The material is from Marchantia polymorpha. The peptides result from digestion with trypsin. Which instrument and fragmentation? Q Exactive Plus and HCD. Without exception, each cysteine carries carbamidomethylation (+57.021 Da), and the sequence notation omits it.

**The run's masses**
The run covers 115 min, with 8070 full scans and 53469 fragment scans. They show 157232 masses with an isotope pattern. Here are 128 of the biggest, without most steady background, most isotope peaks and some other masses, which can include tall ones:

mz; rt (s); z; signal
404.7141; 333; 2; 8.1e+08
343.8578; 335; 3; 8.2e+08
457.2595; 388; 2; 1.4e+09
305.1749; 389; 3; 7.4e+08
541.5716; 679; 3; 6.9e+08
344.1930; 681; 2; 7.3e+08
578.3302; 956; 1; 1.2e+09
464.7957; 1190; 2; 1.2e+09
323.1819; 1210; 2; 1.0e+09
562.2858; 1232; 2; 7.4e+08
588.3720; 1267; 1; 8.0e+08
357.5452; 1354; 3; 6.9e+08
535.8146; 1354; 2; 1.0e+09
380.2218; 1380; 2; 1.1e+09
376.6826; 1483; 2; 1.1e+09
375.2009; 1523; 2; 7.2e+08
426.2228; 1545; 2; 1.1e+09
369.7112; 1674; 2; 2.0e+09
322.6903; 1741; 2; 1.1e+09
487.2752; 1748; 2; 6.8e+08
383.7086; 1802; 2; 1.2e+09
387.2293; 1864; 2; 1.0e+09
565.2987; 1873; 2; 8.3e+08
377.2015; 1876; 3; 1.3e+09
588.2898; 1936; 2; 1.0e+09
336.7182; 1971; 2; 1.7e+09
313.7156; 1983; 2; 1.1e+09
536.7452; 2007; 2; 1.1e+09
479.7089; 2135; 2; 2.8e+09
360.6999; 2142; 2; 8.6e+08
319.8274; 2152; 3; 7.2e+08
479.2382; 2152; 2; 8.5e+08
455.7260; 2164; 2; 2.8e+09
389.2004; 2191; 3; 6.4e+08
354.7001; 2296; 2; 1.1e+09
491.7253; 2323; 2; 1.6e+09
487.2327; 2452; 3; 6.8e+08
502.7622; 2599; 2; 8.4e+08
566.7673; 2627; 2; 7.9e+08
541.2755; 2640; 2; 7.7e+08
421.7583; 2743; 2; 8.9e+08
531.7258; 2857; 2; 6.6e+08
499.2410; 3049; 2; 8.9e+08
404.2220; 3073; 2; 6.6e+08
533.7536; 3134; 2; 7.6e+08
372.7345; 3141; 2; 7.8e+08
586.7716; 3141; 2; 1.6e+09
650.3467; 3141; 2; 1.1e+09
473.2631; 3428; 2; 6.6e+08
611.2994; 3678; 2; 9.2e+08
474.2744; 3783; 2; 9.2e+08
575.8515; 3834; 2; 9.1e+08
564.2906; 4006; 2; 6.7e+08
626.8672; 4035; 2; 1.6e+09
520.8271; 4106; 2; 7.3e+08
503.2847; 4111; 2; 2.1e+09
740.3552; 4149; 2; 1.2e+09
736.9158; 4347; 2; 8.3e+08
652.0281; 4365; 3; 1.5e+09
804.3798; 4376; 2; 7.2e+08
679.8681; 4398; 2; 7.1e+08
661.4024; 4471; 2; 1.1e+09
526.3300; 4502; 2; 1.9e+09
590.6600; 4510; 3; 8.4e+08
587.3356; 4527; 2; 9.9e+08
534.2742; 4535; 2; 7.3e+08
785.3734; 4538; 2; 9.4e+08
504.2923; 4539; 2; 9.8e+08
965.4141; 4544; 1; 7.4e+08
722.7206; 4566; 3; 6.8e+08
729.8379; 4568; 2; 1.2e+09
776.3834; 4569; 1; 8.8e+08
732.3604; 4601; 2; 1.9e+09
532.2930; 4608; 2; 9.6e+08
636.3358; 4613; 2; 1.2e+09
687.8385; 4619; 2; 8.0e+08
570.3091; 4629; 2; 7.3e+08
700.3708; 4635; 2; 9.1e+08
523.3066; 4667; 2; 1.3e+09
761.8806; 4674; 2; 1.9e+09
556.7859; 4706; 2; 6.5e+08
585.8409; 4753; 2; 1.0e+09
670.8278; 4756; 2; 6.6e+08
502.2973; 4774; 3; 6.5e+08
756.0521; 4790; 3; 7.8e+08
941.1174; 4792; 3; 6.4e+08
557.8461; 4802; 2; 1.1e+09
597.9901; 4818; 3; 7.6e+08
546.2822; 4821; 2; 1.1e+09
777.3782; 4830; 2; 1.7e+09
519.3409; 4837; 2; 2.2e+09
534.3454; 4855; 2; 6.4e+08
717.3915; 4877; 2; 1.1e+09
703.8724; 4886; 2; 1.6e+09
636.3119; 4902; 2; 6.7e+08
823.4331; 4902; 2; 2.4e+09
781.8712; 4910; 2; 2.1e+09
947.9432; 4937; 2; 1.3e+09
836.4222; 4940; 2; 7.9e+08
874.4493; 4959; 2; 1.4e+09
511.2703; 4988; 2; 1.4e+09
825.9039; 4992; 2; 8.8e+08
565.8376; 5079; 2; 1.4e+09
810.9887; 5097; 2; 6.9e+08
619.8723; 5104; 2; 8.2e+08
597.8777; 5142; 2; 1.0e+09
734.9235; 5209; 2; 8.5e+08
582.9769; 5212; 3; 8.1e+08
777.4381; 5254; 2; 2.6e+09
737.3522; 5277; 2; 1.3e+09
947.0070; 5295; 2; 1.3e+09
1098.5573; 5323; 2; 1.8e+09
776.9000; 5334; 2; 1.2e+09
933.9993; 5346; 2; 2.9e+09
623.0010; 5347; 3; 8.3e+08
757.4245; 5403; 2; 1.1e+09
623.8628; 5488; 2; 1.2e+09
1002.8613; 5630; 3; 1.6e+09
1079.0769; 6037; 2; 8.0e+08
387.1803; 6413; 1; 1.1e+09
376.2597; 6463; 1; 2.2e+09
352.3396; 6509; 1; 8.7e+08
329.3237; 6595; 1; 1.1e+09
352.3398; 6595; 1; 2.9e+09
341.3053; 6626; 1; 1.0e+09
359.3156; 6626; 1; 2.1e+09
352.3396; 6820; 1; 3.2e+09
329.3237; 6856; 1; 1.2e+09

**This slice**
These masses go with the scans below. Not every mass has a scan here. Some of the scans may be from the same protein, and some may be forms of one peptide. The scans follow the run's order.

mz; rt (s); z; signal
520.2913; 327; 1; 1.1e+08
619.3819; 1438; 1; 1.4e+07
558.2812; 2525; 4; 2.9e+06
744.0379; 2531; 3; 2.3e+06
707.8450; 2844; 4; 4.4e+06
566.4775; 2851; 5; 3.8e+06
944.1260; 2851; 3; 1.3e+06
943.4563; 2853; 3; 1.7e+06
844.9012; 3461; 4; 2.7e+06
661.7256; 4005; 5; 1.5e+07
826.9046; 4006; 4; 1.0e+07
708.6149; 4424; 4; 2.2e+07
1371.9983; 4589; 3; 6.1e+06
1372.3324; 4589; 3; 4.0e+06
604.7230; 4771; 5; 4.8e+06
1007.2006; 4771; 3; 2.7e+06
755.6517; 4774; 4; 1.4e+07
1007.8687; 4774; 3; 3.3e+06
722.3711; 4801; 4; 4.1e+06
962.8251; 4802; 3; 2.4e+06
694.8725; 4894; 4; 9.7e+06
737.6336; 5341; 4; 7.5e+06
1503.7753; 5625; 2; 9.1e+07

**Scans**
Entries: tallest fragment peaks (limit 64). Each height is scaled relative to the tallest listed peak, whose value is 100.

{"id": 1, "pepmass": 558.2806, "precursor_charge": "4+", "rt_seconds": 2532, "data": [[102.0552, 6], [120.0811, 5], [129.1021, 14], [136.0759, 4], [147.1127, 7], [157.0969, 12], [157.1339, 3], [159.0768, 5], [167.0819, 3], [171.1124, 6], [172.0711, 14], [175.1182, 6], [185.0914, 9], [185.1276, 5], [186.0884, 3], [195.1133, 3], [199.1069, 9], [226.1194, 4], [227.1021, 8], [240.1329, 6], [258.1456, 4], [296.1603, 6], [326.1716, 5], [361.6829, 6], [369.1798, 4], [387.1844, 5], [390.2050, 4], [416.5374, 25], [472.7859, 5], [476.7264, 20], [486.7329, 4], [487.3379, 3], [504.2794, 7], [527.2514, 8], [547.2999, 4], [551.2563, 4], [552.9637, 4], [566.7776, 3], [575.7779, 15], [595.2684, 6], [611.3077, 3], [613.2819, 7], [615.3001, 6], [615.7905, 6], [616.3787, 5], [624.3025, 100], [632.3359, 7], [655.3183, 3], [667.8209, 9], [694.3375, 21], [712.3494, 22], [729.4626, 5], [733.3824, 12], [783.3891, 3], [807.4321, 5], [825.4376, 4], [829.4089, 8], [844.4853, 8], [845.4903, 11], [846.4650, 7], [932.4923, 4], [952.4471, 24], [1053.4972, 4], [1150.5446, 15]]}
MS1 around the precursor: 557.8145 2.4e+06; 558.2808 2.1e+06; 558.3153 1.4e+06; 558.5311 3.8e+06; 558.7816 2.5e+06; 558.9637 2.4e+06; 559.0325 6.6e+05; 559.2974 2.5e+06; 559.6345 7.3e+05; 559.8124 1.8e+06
Annotation: y1 +K 147.11; y4 +HNE 527.25; y5 +Q 655.32; y8 +PAE 952.45; y8++ 476.73; y9 +T 1053.50; y10 +P 1150.54; y10++ 575.78; y11++ +P 624.30; y11+++ 416.54; y12++ +S 667.82; b2 +EK 258.15; b3 +E 387.18; b5 +PE 613.28; b6 +V 712.35; b7 +I 825.44; y1-H2O 129.10; y10-H2O++ 566.78; y11-NH3++ 615.79; b2-H2O 240.13; b3-H2O 369.18; b3-H2O++ 185.09; b5-H2O 595.27; b6-H2O 694.34; b7-H2O 807.43; a1 102.06; int IA-CO 157.13; int AS 159.08; int PT-CO 171.11; int IA 185.13; int PP 195.11; int PT 199.11; int EP 227.10; int PPT 296.16; int PEV 326.17
Putative peptide: EKEPEVIASPPTPAEQHNEK
Reliability: secure
Source protein: Uncharacterized protein (MARPO_0081s0068, A0A2R6WKH0)
Likely interfering peptide: GNVDIEALRK (2+), giving b2 172.07; y4 487.34; y5 616.38; y6 729.46; y7 844.49

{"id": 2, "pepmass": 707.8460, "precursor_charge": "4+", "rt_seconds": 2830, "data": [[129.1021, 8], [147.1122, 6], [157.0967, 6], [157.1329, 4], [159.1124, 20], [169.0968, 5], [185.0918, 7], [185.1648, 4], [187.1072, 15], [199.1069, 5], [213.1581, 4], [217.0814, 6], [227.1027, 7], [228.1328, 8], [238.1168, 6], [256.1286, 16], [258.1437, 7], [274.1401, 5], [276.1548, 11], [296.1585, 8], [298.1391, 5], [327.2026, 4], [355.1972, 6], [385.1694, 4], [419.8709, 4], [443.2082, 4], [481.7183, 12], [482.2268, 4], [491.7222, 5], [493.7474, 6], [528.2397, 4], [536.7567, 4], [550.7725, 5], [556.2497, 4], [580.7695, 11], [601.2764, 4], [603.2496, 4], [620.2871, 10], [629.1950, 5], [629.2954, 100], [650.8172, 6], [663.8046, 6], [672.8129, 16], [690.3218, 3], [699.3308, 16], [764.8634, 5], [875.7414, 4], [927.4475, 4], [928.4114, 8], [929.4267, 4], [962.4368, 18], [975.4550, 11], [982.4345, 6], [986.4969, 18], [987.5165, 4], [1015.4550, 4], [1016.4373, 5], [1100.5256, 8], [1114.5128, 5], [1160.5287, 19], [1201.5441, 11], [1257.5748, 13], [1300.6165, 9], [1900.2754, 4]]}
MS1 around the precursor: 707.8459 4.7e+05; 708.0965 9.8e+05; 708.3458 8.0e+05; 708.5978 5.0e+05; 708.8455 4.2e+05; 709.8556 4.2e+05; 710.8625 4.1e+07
Annotation: y1 +K 147.11; y2 +E 276.15; y4 +HD 528.24; y8 962.44; y8++ 481.72; y10 +PT 1160.53; y10++ 580.77; y11 +P 1257.57; y11++ 629.30; y11+++ 419.87; y12++ +S 672.81; y14++ +IA 764.86; y17++ +PEV 927.45; b2 +VS 187.11; b3 +S 274.14; b9 975.46; b10++ +P 536.76; b11 +E 1201.54; b11++ 601.28; b12 +V 1300.62; b12++ 650.82; y1-H2O 129.10; y2-H2O 258.14; y11-H2O++ 620.29; y12-H2O++ 663.80; y13-H2O++ 699.33; b2-H2O 169.10; b3-H2O 256.13; b4-H2O 355.20; a2 159.11; int SP-CO 157.10; int SP 185.09; int VI-CO 185.16; int PT 199.11; int VI 213.16; int SE 217.08; int EP 227.10; int PPT 296.16; int PAE 298.14
Putative peptide: VSSVSEEKEPEVIASPPTPAEHHDEK
Reliability: secure
Source protein: Uncharacterized protein (MARPO_0081s0068, A0A2R6WKH0)

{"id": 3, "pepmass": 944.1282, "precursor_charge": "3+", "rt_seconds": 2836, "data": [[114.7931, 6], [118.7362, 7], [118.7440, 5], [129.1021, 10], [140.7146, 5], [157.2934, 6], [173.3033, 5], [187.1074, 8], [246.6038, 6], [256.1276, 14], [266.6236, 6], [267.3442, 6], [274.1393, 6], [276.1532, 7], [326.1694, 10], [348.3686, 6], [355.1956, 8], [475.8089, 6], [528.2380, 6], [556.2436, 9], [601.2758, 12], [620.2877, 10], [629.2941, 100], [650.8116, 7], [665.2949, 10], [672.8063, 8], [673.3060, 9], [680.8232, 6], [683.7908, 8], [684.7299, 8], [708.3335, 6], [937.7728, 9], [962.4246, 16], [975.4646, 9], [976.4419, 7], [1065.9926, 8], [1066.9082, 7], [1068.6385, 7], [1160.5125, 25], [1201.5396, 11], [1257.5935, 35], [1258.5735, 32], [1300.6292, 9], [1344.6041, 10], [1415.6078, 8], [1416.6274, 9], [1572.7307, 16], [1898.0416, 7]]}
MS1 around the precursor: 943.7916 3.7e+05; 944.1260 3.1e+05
Annotation: y2 +EK 276.15; y4 +HD 528.24; y5 +H 665.29; y8 +PAE 962.42; y10 +PT 1160.51; y11 +P 1257.59; y11++ 629.29; y12 +S 1344.60; y12++ 672.81; y13++ +A 708.33; b2 +VS 187.11; b3 +S 274.14; b9 975.46; b11 +PE 1201.54; b11++ 601.28; b12 +V 1300.63; b12++ 650.81; y1-H2O 129.10; y11-H2O++ 620.29; b3-H2O 256.13; b4-H2O 355.20; precursor-NH3+++ 937.77; int PEV 326.17; y12++ 13C 673.31
Putative peptide: VSSVSEEKEPEVIASPPTPAEHHDEK as its M+2 isotope
Reliability: secure
Source protein: Uncharacterized protein (MARPO_0081s0068, A0A2R6WKH0)

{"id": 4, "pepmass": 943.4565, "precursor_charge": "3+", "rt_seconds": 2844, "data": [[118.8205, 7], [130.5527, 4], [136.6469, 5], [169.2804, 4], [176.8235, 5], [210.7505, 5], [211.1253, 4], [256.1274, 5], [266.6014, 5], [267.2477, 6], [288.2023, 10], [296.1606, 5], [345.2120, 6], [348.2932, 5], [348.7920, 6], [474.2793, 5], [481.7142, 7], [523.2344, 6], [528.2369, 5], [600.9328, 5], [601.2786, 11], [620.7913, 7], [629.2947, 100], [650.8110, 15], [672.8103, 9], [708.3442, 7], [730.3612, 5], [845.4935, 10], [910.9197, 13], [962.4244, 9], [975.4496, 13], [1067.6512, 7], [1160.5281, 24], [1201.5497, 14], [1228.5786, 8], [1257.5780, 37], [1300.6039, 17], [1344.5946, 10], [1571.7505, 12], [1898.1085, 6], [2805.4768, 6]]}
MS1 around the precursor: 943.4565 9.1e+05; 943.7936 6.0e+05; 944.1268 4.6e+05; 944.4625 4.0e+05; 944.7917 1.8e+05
The same neutral mass as scan 2, in a different charge state and at about the same time. Shared peaks include that scan's b12++, y4, y8, y8++, y10, y11, y11++ and y12++.
Annotation: y4 528.24; y8 962.42; y8++ 481.71; y10 +PT 1160.53; y11 +P 1257.58; y11++ 629.29; y12 +S 1344.59; y12++ 672.81; y13++ +A 708.34; y22++ 1228.58; b9 975.45; b11 +PE 1201.55; b11++ 601.28; b12 +V 1300.60; b12++ 650.81; b15 +IAS 1571.75; y9-H2O++ 523.23; y11-NH3++ 620.79; b3-H2O 256.13; int PPT 296.16
Putative peptide: VSSVSEEKEPEVIASPPTPAEHHDEK
Reliability: probable
Source protein: Uncharacterized protein (MARPO_0081s0068, A0A2R6WKH0)

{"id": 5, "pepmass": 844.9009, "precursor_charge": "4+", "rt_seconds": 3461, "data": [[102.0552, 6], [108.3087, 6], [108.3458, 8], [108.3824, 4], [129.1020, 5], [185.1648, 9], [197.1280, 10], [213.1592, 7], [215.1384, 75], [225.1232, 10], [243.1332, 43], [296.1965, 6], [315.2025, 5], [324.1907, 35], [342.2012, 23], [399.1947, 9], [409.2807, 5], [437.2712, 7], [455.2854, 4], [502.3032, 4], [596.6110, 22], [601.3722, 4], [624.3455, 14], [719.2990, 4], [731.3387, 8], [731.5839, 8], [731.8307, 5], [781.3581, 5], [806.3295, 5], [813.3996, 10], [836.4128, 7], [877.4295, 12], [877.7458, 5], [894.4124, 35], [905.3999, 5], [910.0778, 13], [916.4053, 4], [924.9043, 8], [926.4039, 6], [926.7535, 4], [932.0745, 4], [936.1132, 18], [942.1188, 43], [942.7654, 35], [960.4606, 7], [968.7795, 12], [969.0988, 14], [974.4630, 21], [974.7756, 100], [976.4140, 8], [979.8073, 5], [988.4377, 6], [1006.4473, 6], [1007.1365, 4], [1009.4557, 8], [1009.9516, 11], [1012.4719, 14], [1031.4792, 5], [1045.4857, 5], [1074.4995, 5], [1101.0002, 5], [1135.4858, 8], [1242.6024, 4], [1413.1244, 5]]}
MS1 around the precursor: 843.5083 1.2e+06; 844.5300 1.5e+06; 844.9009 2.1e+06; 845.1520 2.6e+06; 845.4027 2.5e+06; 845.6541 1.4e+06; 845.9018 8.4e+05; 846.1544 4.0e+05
Annotation: y3 +HDK 399.19; y5 +PK 624.35; y9 1074.50; y13++ 781.36; y15++ +PE 894.41; y15+++ 596.61; y17++ +TE 1009.46; y24++ 1413.12; y25+++ +P 974.78; y26+++ +L 1012.47; y27+++ +V 1045.49; b2 +EI 243.13; b3 +V 342.20; b4 +L 455.29; y1-H2O 129.10; y17-H3PO4++ 960.46; b2-H2O 225.12; b3-H2O 324.19; b4-H2O 437.27; b11-H2O 1242.60; a1 102.06; a2 215.14; int IV-CO 185.16; int VP 197.13; int IV 213.16; int PPHEEE 719.30; y17++ 13C 1009.95
Putative peptide: EIVLPPHEEESVTEPETEKEVPSS[+79.9663]PKHDK
Reliability: favoured
Other possibilities: EIVLPPHEEESVTEPETEKEVPS[+79.9663]SPKHDK - outside chance
These differ only in where the modification sits.
Source protein: Uncharacterized protein (MARPO_0081s0068, A0A2R6WKH0)

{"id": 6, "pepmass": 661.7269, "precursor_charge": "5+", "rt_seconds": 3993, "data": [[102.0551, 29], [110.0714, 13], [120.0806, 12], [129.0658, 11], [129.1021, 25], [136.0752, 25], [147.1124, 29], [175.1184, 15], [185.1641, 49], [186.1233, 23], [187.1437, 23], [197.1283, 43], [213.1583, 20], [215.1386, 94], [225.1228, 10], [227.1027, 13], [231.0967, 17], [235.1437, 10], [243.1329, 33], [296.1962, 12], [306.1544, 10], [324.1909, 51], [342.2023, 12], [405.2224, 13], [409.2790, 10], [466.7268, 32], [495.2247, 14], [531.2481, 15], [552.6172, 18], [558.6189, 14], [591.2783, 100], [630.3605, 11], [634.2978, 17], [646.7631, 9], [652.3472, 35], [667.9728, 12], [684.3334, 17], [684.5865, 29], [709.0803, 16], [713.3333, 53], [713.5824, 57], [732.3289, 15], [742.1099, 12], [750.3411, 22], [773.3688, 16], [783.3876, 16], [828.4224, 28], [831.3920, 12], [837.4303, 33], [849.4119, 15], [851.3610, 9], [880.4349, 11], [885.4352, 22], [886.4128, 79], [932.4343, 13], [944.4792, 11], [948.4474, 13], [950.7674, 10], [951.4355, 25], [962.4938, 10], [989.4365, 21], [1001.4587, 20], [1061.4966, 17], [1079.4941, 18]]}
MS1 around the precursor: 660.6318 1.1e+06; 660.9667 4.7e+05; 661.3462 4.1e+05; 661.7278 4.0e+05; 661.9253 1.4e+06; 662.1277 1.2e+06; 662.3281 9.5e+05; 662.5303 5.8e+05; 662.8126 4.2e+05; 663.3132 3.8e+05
Annotation: y1 +K 147.11; y8 989.44; y8++ 495.22; y13++ 773.37; y15++ +PE 886.41; y15+++ 591.28; y16+++ +E 634.30; y17++ +T 1001.46; y17+++ 667.97; y25+++ 950.77; b2 +EI 243.13; b3 +V 342.20; b12++ 652.35; b16++ 880.43; y1-H2O 129.10; y15-H3PO4++ 837.43; b2-H2O 225.12; b3-H2O 324.19; a1 102.06; a2 215.14; int IV-CO 185.16; int VP 197.13; int IV 213.16; int EP 227.10; int TE 231.10; int PAH 306.15; int PAHV 405.22; H immonium 110.07
Putative peptide: EIVLPAHVEESVTEPEAEKEVPSS[+79.9663]PKHEK
Reliability: favoured
Other possibilities: EIVLPAHVEESVTEPEAEKEVPS[+79.9663]SPKHEK - outside chance
These differ only in where the modification sits.
Source protein: Uncharacterized protein (MARPO_0081s0068, A0A2R6WKH0)

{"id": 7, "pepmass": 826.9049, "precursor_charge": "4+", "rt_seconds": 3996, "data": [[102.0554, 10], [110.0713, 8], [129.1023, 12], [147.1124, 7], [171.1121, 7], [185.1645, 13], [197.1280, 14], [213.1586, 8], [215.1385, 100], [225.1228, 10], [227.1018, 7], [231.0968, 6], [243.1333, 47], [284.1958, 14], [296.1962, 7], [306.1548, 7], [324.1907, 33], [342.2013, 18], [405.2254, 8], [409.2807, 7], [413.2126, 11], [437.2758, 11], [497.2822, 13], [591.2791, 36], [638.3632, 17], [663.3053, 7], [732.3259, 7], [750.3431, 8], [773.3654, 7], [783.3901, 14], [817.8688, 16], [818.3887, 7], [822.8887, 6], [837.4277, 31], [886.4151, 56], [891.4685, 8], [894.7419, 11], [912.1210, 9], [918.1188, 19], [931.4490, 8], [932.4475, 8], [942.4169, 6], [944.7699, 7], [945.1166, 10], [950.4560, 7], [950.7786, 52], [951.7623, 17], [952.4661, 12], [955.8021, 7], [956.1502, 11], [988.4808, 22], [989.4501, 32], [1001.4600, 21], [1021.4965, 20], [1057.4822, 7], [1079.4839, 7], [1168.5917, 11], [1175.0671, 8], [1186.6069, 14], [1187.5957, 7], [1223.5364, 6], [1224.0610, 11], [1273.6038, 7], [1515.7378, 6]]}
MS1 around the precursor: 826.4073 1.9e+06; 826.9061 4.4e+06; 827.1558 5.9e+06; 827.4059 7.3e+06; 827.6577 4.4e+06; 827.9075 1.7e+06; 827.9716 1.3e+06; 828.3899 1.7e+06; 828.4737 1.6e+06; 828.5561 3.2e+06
Annotation: y1 +K 147.11; y3 +HE 413.21; y5 +PK 638.36; y8 +PSS[+79.9663] 989.45; y13++ 773.37; y15++ +PE 886.42; y15+++ 591.28; y17++ +TE 1001.46; y21++ 1223.54; y23+++ +HV 894.74; y25+++ +PA 950.78; y26+++ +L 988.48; y27+++ +V 1021.50; b2 +EI 243.13; b3 +V 342.20; y1-H2O 129.10; y8-H3PO4 891.47; y15-H3PO4++ 837.43; y16-NH3++ 942.42; y17-H3PO4++ 952.47; b2-H2O 225.12; b3-H2O 324.19; b4-H2O 437.28; b11-H2O 1186.61; a1 102.06; a2 215.14; int IV-CO 185.16; int VP 197.13; int IV 213.16; int EP 227.10; int TE 231.10; int PAH 306.15; int PAHV 405.23; int PAHVEE 663.31; H immonium 110.07
Putative peptide: EIVLPAHVEESVTEPEAEKEVPSS[+79.9663]PKHEK
Reliability: favoured
Other possibilities: EIVLPAHVEESVTEPEAEKEVPS[+79.9663]SPKHEK - outside chance
These differ only in where the modification sits.
Source protein: Uncharacterized protein (MARPO_0081s0068, A0A2R6WKH0)

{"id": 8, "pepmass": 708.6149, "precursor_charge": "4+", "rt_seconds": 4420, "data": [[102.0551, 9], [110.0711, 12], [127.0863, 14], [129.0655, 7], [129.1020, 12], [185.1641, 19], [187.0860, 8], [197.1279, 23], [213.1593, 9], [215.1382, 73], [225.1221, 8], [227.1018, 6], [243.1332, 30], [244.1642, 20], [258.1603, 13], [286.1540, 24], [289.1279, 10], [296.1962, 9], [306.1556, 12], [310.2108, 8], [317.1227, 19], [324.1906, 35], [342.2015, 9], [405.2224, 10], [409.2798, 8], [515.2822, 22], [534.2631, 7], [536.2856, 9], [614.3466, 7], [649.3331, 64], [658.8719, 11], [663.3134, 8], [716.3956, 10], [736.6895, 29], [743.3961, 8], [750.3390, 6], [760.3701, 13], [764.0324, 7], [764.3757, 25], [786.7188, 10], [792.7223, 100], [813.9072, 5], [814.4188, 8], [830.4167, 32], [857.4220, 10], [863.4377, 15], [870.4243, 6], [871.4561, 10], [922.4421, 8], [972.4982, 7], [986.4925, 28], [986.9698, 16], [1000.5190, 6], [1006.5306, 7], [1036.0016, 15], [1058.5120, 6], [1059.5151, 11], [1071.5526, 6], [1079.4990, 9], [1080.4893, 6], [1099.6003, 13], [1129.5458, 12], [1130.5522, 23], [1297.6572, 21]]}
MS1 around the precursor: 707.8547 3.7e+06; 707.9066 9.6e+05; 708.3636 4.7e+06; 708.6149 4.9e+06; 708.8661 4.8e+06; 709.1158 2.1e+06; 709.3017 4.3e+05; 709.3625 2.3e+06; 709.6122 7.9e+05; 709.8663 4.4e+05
Annotation: y2 +PK 244.16; y5 +PSS 515.28; y6 +V 614.35; y7 +E 743.40; y9 +EK 1000.52; y10 +A 1071.55; y10++ 536.29; y12 +PE 1297.66; y12++ 649.33; y14++ +TE 764.38; y15++ +V 813.91; y16++ +S 857.42; y19++ +VEE 1036.00; y20+++ +H 736.69; y21+++ +A 760.37; y22+++ +P 792.72; y23+++ +L 830.42; y24+++ +V 863.44; b2 +EI 243.13; b3 +V 342.20; y1-H2O 129.10; b2-H2O 225.12; b3-H2O 324.19; a1 102.06; a2 215.14; int IV-CO 185.16; int VP 197.13; int IV 213.16; int EP 227.10; int PAH 306.16; int VLP 310.21; int PAHV 405.22; int PAHVE 534.26; H immonium 110.07
Putative peptide: EIVLPAHVEESVTEPEAEKEVPSSPK as its M+1 isotope
Reliability: secure
Source protein: Uncharacterized protein (MARPO_0081s0068, A0A2R6WKH0)

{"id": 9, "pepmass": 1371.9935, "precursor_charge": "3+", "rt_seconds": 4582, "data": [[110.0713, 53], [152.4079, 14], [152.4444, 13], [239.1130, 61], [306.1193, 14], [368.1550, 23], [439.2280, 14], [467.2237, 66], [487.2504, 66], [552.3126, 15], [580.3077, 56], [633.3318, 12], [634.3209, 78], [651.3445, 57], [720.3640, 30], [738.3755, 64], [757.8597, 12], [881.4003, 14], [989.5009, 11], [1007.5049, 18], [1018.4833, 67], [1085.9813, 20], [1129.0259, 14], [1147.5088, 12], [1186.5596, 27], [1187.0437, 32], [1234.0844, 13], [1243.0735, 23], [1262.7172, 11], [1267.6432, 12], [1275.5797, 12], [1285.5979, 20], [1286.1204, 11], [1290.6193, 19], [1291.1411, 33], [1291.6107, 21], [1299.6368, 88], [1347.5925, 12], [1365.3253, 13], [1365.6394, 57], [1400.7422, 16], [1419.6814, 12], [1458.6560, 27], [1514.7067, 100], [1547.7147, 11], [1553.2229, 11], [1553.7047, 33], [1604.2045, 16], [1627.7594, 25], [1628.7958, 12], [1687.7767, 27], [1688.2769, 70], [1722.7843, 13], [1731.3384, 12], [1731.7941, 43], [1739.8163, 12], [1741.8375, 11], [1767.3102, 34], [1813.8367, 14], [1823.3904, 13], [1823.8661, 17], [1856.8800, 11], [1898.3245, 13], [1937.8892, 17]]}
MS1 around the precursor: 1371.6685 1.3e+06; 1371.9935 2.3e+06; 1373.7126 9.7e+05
Annotation: y4 487.25; y5 +F 634.32; y9 1018.48; y10 +E 1147.51; y11 +Q 1275.58; y14 +PAA 1514.71; y14++ 757.86; y28++ 1553.22; y31++ +PAT 1687.78; y32++ +S 1731.34; y34++ +IA 1823.39; b2 +HT 239.11; b3 +E 368.16; b4 +V 467.22; b5 +I 580.31; b6 +A 651.34; b7 +S 738.38; b10 +PAT 1007.50; b17 1813.84; b21++ 1129.03; b22++ +D 1186.56; b23++ +I 1243.07; b24++ +L 1299.64; b33++ 1739.82; y32-NH3++ 1722.78; b6-H2O 633.33; b7-H2O 720.36; b10-H2O 989.50; b23-H2O++ 1234.08; b24-H2O++ 1290.62; b24-NH3++ 1291.14; a4 439.23; a5 552.31; precursor-H2O+++ 1365.33; precursor-NH3+++ 1365.64; H immonium 110.07; y31++ 13C 1688.28
Putative peptide: HTEVIASPATPAEQHDEKDTVDILPAAQEPTADFPQDK as its M+2 isotope
Reliability: favoured
Other possibilities: HTEVIASPATPAEQ[+0.9840]HDEKDTVDILPAAQEPTADFPQDK as its M+1 isotope - outside chance; HTEVIASPATPAEQHDEKDTVDILPAAQ[+0.9840]EPTADFPQDK as its M+1 isotope - outside chance
A deamidated peptide is hard to tell from a heavier isotope of the unmodified one.
Source protein: Uncharacterized protein (MARPO_0081s0068, A0A2R6WKH0)

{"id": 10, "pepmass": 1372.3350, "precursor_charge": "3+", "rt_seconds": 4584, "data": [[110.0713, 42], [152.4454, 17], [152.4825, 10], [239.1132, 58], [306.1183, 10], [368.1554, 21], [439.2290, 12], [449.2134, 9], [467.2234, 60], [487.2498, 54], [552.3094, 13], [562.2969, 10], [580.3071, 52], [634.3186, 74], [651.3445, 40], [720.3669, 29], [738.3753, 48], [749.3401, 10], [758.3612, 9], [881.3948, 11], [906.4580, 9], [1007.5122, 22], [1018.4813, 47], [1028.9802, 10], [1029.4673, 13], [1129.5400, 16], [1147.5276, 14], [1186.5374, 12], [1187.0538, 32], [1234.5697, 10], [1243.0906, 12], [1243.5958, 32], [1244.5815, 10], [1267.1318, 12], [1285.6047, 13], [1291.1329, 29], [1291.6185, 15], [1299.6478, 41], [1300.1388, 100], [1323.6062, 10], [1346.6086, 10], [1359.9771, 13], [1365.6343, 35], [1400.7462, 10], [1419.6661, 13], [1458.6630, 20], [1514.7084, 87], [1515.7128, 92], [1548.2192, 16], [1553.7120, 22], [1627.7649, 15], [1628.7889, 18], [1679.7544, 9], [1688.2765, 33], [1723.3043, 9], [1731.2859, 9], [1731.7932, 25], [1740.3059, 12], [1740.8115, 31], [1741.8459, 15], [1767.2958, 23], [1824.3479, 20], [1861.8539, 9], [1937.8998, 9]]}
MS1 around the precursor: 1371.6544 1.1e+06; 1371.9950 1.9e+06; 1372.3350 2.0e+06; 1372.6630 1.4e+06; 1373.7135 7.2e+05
Annotation: y4 487.25; y5 +F 634.32; y6 +D 749.34; y9 +PTA 1018.48; y10 +E 1147.53; y12 +AQ 1346.61; y14 +PA 1514.71; y15 +L 1627.76; y28++ 1553.71; y31++ +PAT 1688.28; y32++ +S 1731.79; y36++ 1937.90; b2 +HT 239.11; b3 +E 368.16; b4 +V 467.22; b5 +I 580.31; b6 +A 651.34; b7 +S 738.38; b9 +PA 906.46; b10 +T 1007.51; b19++ 1029.47; b21++ +TV 1129.54; b22++ +D 1187.05; b23++ +I 1243.60; b24++ +L 1300.14; b27++ +PAA 1419.67; b29++ +QE 1548.22; b33++ 1740.31; y31-NH3++ 1679.75; y32-NH3++ 1723.30; b4-H2O 449.21; b5-H2O 562.30; b7-H2O 720.37; b23-H2O++ 1234.57; b24-H2O++ 1291.13; b24-NH3++ 1291.62; a4 439.23; a5 552.31; precursor-H2O+++ 1365.63; H immonium 110.07; y14 13C 1515.71; b33++ 13C 1740.81
Putative peptide: HTEVIASPATPAEQ[+0.9840]HDEKDTVDILPAAQEPTADFPQDK as its M+2 isotope
Reliability: favoured
Other possibilities: HTEVIASPATPAEQHDEKDTVDILPAAQ[+0.9840]EPTADFPQDK as its M+2 isotope - outside chance; HTEVIASPATPAEQHDEKDTVDILPAAQEPTADFPQDK as its M+3 isotope - outside chance
A deamidated peptide is hard to tell from a heavier isotope of the unmodified one.
Source protein: Uncharacterized protein (MARPO_0081s0068, A0A2R6WKH0)

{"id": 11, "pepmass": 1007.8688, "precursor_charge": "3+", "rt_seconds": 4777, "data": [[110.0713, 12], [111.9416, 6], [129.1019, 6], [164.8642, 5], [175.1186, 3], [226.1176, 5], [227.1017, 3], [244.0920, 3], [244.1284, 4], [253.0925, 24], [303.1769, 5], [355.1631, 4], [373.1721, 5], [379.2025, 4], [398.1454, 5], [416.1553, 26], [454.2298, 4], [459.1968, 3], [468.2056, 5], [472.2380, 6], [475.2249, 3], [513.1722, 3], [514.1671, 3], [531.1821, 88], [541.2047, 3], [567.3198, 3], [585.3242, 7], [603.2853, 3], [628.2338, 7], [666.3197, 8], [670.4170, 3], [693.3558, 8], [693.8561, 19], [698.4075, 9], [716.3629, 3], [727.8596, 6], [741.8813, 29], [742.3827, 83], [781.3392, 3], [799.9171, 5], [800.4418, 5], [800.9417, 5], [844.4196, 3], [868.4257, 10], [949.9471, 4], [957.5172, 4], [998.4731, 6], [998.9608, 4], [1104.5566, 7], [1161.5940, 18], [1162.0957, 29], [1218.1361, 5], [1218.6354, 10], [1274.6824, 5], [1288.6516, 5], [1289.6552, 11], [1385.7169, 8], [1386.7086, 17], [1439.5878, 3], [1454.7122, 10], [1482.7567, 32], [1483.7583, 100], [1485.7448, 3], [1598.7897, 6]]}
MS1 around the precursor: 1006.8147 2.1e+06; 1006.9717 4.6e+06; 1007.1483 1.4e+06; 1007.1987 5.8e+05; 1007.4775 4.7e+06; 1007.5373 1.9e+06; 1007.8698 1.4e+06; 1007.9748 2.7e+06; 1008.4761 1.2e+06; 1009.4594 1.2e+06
Annotation: y13 1454.71; y13++ 727.86; y21++ 1161.59; y22++ +L 1218.14; y23++ +I 1274.68; b2 +DK 244.13; b3 +E 373.17; b4 +V 472.24; b5 +I 585.32; b6 +L 698.41; y1-H2O 129.10; y20-NH3++ 1104.56; b2-H2O 226.12; b2-NH3 227.10; b3-H2O 355.16; b4-H2O 454.23; a6 670.42; H immonium 110.07; y21++ 13C 1162.10; y22++ 13C 1218.64
Putative peptide: DKEVILPQEVITSIPAHEEIKEEASSK as its M+2 isotope
Reliability: uncertain
Source protein: Uncharacterized protein (MARPO_0081s0068, A0A2R6WKH0), if the peptide is right

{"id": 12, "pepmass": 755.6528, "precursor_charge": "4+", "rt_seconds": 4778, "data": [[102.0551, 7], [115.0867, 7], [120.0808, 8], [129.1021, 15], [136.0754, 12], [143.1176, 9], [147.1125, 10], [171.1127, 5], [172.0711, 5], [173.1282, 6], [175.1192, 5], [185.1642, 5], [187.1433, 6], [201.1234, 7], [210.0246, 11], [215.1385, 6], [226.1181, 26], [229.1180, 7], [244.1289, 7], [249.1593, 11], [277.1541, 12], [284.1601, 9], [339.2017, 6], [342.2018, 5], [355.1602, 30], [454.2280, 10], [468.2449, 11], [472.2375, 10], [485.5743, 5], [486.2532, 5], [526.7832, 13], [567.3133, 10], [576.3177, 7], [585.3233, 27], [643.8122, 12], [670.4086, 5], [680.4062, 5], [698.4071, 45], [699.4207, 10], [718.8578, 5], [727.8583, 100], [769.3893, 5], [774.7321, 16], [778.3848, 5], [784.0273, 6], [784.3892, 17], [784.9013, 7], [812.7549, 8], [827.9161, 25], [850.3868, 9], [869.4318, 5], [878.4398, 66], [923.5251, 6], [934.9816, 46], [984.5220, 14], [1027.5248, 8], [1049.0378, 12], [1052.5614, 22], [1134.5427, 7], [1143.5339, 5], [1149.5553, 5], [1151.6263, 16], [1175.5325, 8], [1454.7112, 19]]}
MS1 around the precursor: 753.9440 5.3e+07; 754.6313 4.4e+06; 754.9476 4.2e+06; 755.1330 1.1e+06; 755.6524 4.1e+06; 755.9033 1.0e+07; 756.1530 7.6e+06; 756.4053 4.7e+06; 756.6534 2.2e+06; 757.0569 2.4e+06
Annotation: y1 +K 147.11; y7 778.38; y10 +EEI 1149.56; y11++ +H 643.81; y13 +PA 1454.71; y13++ 727.86; y13+++ 485.57; y15++ +SI 827.92; y16++ +T 878.44; y17++ +I 934.98; y18++ +V 984.52; y19++ +E 1049.04; y21+++ +PQ 774.73; b2 +DK 244.13; b4 +EV 472.24; b5 +I 585.32; b6 +L 698.41; b8 +PQ 923.53; b9 +E 1052.56; b9++ 526.78; b10 +V 1151.63; b10++ 576.32; y1-H2O 129.10; y13-H2O++ 718.86; y16-H2O++ 869.43; b2-H2O 226.12; b3-H2O 355.16; b4-H2O 454.23; b5-H2O 567.31; b5-H2O++ 284.16; a6 670.41; int SI-CO 173.13; int IT-CO 187.14; int SI 201.12; int IT 215.14; int EV 229.12; int LPQ 339.20; int EVI 342.20; int LPQE 468.24; E immonium 102.06
Putative peptide: DKEVILPQEVITSIPAHEEIKEEASSK
Reliability: secure
Source protein: Uncharacterized protein (MARPO_0081s0068, A0A2R6WKH0)

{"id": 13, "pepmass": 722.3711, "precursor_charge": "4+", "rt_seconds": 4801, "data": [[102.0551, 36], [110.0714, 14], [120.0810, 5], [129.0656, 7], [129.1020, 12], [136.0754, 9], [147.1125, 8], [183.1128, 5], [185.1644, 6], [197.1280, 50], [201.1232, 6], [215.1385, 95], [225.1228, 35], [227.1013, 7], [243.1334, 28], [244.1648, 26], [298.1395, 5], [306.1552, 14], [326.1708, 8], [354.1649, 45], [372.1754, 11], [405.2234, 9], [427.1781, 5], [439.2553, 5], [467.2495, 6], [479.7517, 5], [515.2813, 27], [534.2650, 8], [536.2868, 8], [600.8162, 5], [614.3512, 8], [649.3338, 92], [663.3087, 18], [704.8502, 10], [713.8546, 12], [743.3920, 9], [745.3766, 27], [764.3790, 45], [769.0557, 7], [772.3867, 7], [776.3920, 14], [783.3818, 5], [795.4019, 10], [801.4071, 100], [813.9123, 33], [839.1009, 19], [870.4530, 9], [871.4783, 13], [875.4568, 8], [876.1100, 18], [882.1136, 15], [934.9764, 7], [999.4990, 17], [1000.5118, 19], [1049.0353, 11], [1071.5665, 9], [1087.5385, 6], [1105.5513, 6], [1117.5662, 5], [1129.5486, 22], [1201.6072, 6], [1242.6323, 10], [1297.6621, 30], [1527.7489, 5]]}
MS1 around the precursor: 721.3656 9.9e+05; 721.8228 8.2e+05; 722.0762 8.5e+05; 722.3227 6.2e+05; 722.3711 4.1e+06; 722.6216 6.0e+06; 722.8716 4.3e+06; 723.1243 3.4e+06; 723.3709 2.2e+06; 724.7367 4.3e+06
Annotation: y1 +K 147.11; y2 +P 244.16; y5 +PSS 515.28; y6 +V 614.35; y7 +E 743.39; y8 +K 871.48; y10 +AE 1071.57; y10++ 536.29; y12 +PE 1297.66; y12++ 649.33; y13++ +E 713.85; y14 +T 1527.75; y14++ 764.38; y15++ +V 813.91; y16++ +I 870.45; y17++ +E 934.98; y18++ +E 999.50; y19++ +V 1049.04; y20++ +H 1117.57; y20+++ 745.38; y21+++ +A 769.06; y22++ +P 1201.61; y22+++ 801.41; y23+++ +L 839.10; y24+++ +E 882.11; b2 +EI 243.13; b3 +E 372.18; b14++ 795.40; y1-H2O 129.10; y13-H2O++ 704.85; b2-H2O 225.12; b3-H2O 354.16; b4-H2O 467.25; b10-H2O 1129.55; b11-H2O 1242.63; a1 102.06; a2 215.14; int VT-H2O 183.11; int VP 197.13; int VT 201.12; int EP 227.10; int PEA 298.14; int PAH 306.16; int EVP 326.17; int PAHV 405.22; int EPEA 427.18; int PAHVE 534.27; int PAHVEE 663.31; H immonium 110.07
Putative peptide: EIELPAHVEEIVTEPEAEKEVPSSPK
Reliability: secure
Source protein: Uncharacterized protein (MARPO_0081s0068, A0A2R6WKH0)

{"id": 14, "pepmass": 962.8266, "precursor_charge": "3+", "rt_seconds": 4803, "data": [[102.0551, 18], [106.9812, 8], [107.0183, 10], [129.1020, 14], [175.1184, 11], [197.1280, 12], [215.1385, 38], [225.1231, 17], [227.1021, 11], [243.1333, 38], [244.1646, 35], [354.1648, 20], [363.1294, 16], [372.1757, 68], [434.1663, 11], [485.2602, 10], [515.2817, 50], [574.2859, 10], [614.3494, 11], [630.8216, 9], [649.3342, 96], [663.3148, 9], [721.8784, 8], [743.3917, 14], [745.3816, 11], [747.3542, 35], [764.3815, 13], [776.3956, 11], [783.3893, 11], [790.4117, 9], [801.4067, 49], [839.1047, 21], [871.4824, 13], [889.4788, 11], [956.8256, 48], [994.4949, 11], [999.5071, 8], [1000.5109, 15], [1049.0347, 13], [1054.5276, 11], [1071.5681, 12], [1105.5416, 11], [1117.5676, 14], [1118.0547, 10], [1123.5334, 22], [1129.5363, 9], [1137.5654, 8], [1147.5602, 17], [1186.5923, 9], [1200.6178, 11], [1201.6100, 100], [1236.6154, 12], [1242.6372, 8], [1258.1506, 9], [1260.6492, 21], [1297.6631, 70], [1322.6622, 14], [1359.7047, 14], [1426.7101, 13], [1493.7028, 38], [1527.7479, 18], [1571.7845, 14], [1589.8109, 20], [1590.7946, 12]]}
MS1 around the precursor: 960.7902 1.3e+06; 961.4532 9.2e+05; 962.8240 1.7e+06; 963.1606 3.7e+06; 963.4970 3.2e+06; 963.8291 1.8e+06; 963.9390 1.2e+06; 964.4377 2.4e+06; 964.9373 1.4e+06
The same neutral mass as scan 13, in a different charge state and at about the same time. Shared peaks include scan 13's y12++, y14, y14++, y18++, y19++, y20++, y22++ and y23+++.
Annotation: y2 +PK 244.16; y5 +PSS 515.28; y6 +V 614.35; y7 +E 743.39; y8 +K 871.48; y10 +AE 1071.57; y11 +E 1200.62; y12 +P 1297.66; y12++ 649.33; y13 +E 1426.71; y14 +T 1527.75; y14++ 764.38; y18++ 999.51; y19++ +V 1049.03; y20++ +H 1117.57; y22++ +PA 1201.61; y23++ +L 1258.15; y23+++ 839.10; y24++ +E 1322.66; b2 +EI 243.13; b3 +E 372.18; b4 +L 485.26; b7 +PAH 790.41; b8 +V 889.48; b10 +EE 1147.56; b10++ 574.29; b11 +I 1260.65; b11++ 630.82; b12 +V 1359.70; b14 +TE 1589.81; b21++ 1186.59; y1-H2O 129.10; y10-NH3 1054.53; b2-H2O 225.12; b3-H2O 354.16; b9-H2O 1000.51; b10-H2O 1129.54; b11-H2O 1242.64; b13-H2O++ 721.88; b14-H2O 1571.78; a1 102.06; a2 215.14; precursor-H2O+++ 956.83; int VP 197.13; int EP 227.10
Putative peptide: EIELPAHVEEIVTEPEAEKEVPSSPK
Reliability: secure
Source protein: Uncharacterized protein (MARPO_0081s0068, A0A2R6WKH0)

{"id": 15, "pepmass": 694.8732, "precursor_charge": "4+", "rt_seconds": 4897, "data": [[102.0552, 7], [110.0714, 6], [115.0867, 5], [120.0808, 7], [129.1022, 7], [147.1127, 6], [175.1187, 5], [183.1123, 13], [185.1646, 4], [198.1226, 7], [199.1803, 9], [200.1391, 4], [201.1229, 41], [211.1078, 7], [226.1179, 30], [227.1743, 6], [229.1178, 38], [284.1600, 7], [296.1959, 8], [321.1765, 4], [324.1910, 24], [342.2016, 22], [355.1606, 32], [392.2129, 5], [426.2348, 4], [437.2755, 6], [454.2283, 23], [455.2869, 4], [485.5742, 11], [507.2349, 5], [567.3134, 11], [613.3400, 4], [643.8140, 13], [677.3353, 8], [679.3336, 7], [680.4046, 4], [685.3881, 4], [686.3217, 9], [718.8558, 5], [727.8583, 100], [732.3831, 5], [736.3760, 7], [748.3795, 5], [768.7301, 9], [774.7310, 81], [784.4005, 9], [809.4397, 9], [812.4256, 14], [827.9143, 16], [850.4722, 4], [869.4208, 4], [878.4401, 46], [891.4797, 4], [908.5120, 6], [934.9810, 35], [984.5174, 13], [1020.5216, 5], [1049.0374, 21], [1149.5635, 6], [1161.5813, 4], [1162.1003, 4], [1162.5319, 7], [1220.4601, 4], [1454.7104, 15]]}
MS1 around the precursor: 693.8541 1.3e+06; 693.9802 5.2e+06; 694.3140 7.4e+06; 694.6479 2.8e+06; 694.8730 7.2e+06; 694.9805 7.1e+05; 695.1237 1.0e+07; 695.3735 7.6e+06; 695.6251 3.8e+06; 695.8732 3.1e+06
Compared with scan 12, the neutral mass is about 243.12 Da lighter. Shared peaks include scan 12's y13++, y13+++, y15++, y16++, y17++, y18++, y19++ and y21+++. Moved by the same mass: scan 12's b4 to 229.12 (b2 here), b5 to 342.20 (b3 here), b6 to 455.29 (b4 here), b9 to 809.44 (b7 here), b10 to 908.51 (b8 here).
Annotation: y1 +K 147.11; y3 +SS 321.18; y4 +A 392.21; y8 891.48; y9 +E 1020.52; y10 +E 1149.56; y11++ +H 643.81; y12++ +A 679.33; y13 +P 1454.71; y13++ 727.86; y13+++ 485.57; y14++ +I 784.40; y15++ +S 827.91; y16++ +T 878.44; y17++ +I 934.98; y18++ +V 984.52; y19++ +E 1049.04; y21+++ +PQ 774.73; y22+++ +L 812.43; b2 +EV 229.12; b3 +I 342.20; b4 +L 455.29; b7 +PQE 809.44; b8 +V 908.51; y1-H2O 129.10; y13-H2O++ 718.86; b2-H2O 211.11; b3-H2O 324.19; b4-H2O 437.28; a1 102.06; a2 201.12; int PQ-CO 198.12; int IL-CO 199.18; int PQ 226.12; int IL 227.17; int PQE 355.16; int PQEV 454.23; int PQEVI 567.31; H immonium 110.07
Putative peptide: EVILPQEVITSIPAHEEIKEEASSK
Reliability: secure
Source protein: Uncharacterized protein (MARPO_0081s0068, A0A2R6WKH0)

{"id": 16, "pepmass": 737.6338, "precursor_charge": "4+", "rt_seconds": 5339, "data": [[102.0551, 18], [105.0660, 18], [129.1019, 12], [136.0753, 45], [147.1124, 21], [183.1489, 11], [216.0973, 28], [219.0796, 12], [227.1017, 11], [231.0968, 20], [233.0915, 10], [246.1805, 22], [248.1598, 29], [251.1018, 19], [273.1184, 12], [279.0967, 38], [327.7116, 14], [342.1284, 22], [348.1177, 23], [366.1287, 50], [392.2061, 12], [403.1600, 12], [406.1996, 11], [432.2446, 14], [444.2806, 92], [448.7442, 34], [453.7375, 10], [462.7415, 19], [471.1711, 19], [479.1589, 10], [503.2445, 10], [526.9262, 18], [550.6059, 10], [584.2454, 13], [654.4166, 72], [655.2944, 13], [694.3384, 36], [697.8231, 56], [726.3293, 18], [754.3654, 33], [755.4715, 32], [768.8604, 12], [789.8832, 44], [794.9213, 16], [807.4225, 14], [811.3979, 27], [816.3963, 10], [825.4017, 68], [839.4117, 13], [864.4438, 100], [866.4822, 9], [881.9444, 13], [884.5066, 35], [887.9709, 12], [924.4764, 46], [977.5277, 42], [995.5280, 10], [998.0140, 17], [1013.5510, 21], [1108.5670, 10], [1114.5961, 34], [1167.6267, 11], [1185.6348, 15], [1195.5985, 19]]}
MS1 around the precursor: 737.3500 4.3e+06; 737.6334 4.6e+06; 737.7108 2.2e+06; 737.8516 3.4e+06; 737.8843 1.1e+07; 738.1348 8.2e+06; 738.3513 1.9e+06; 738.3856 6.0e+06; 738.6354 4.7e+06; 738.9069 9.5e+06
Annotation: y1 +K 147.11; y2 +T 248.16; y4 +PV 444.28; y6 +PL 654.42; y6++ 327.71; y7 +T 755.47; y8 +E 884.51; y9 +E 1013.55; y10 +T 1114.60; y11 +A 1185.63; b7 811.40; b7++ 406.20; b8 +L 924.48; b8++ 462.74; b12++ 697.82; b13++ +L 754.37; b13+++ 503.24; b14++ +A 789.88; b14+++ 526.93; b15++ +A 825.40; b15+++ 550.61; b16++ +L 881.94; y1-H2O 129.10; y11-H2O 1167.63; b8-H2O++ 453.74; b15-H2O++ 816.40; int PE 227.10; int ET 231.10; int PED 342.13; int PEDE 471.17; int PEDELA 655.29; E immonium 102.06
Putative peptide: HDKETSLLPEDELAALATEETPLPVTK
Reliability: secure
Source protein: Uncharacterized protein (MARPO_0081s0068, A0A2R6WKH0)
Likely interfering peptide: YDSMLGIFDADVK (2+), giving y2 246.18; b2 279.10; b3 366.13; y4 432.24; y6 694.34; y7 807.42; y8 864.44; y9 977.53; y10 1108.57; y11 1195.60

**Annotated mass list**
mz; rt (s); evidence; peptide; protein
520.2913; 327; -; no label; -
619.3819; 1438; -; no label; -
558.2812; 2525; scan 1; EKEPEVIASPPTPAEQHNEK; Uncharacterized protein (A0A2R6WKH0)
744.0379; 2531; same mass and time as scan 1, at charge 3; EKEPEVIASPPTPAEQHNEK; Uncharacterized protein (A0A2R6WKH0)
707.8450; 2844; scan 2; VSSVSEEKEPEVIASPPTPAEHHDEK; Uncharacterized protein (A0A2R6WKH0)
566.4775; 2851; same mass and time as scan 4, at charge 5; VSSVSEEKEPEVIASPPTPAEHHDEK; Uncharacterized protein (A0A2R6WKH0)
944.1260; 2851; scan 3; VSSVSEEKEPEVIASPPTPAEHHDEK as its M+2 isotope; Uncharacterized protein (A0A2R6WKH0)
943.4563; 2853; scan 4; VSSVSEEKEPEVIASPPTPAEHHDEK; Uncharacterized protein (A0A2R6WKH0)
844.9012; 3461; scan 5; EIVLPPHEEESVTEPETEKEVPSS[+79.9663]PKHDK (site uncertain); Uncharacterized protein (A0A2R6WKH0)
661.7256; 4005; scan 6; EIVLPAHVEESVTEPEAEKEVPSS[+79.9663]PKHEK (site uncertain); Uncharacterized protein (A0A2R6WKH0)
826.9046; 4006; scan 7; EIVLPAHVEESVTEPEAEKEVPSS[+79.9663]PKHEK (site uncertain); Uncharacterized protein (A0A2R6WKH0)
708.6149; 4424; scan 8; EIVLPAHVEESVTEPEAEKEVPSSPK as its M+1 isotope; Uncharacterized protein (A0A2R6WKH0)
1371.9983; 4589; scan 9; HTEVIASPATPAEQHDEKDTVDILPAAQEPTADFPQDK as its M+2 isotope (uncertain); Uncharacterized protein (A0A2R6WKH0)
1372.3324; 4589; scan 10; HTEVIASPATPAEQ[+0.9840]HDEKDTVDILPAAQEPTADFPQDK as its M+2 isotope (uncertain); Uncharacterized protein (A0A2R6WKH0)
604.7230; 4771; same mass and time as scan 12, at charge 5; DKEVILPQEVITSIPAHEEIKEEASSK; Uncharacterized protein (A0A2R6WKH0)
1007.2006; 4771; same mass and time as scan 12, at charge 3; DKEVILPQEVITSIPAHEEIKEEASSK; Uncharacterized protein (A0A2R6WKH0)
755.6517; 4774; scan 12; DKEVILPQEVITSIPAHEEIKEEASSK; Uncharacterized protein (A0A2R6WKH0)
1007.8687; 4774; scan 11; DKEVILPQEVITSIPAHEEIKEEASSK as its M+2 isotope (uncertain); Uncharacterized protein (A0A2R6WKH0), if the peptide is right
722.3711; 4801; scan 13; EIELPAHVEEIVTEPEAEKEVPSSPK; Uncharacterized protein (A0A2R6WKH0)
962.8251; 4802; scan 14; EIELPAHVEEIVTEPEAEKEVPSSPK; Uncharacterized protein (A0A2R6WKH0)
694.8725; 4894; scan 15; EVILPQEVITSIPAHEEIKEEASSK; Uncharacterized protein (A0A2R6WKH0)
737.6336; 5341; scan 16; HDKETSLLPEDELAALATEETPLPVTK; Uncharacterized protein (A0A2R6WKH0)
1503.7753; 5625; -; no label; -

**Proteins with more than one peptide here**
- Scans 1, 2, 3, 4, 5, 6, 7, 8, 9, 10, 12, 13, 14, 15 and 16: 10 peptides of Uncharacterized protein (MARPO_0081s0068, A0A2R6WKH0). These scans cover residues 1745-1782, 2398-2423, 2625-2653, 2686-2712, 2760-2785, 2877-2903, 2991-3010 and 3739-3767 of its 9934 residues. Scan 11 may belong here too.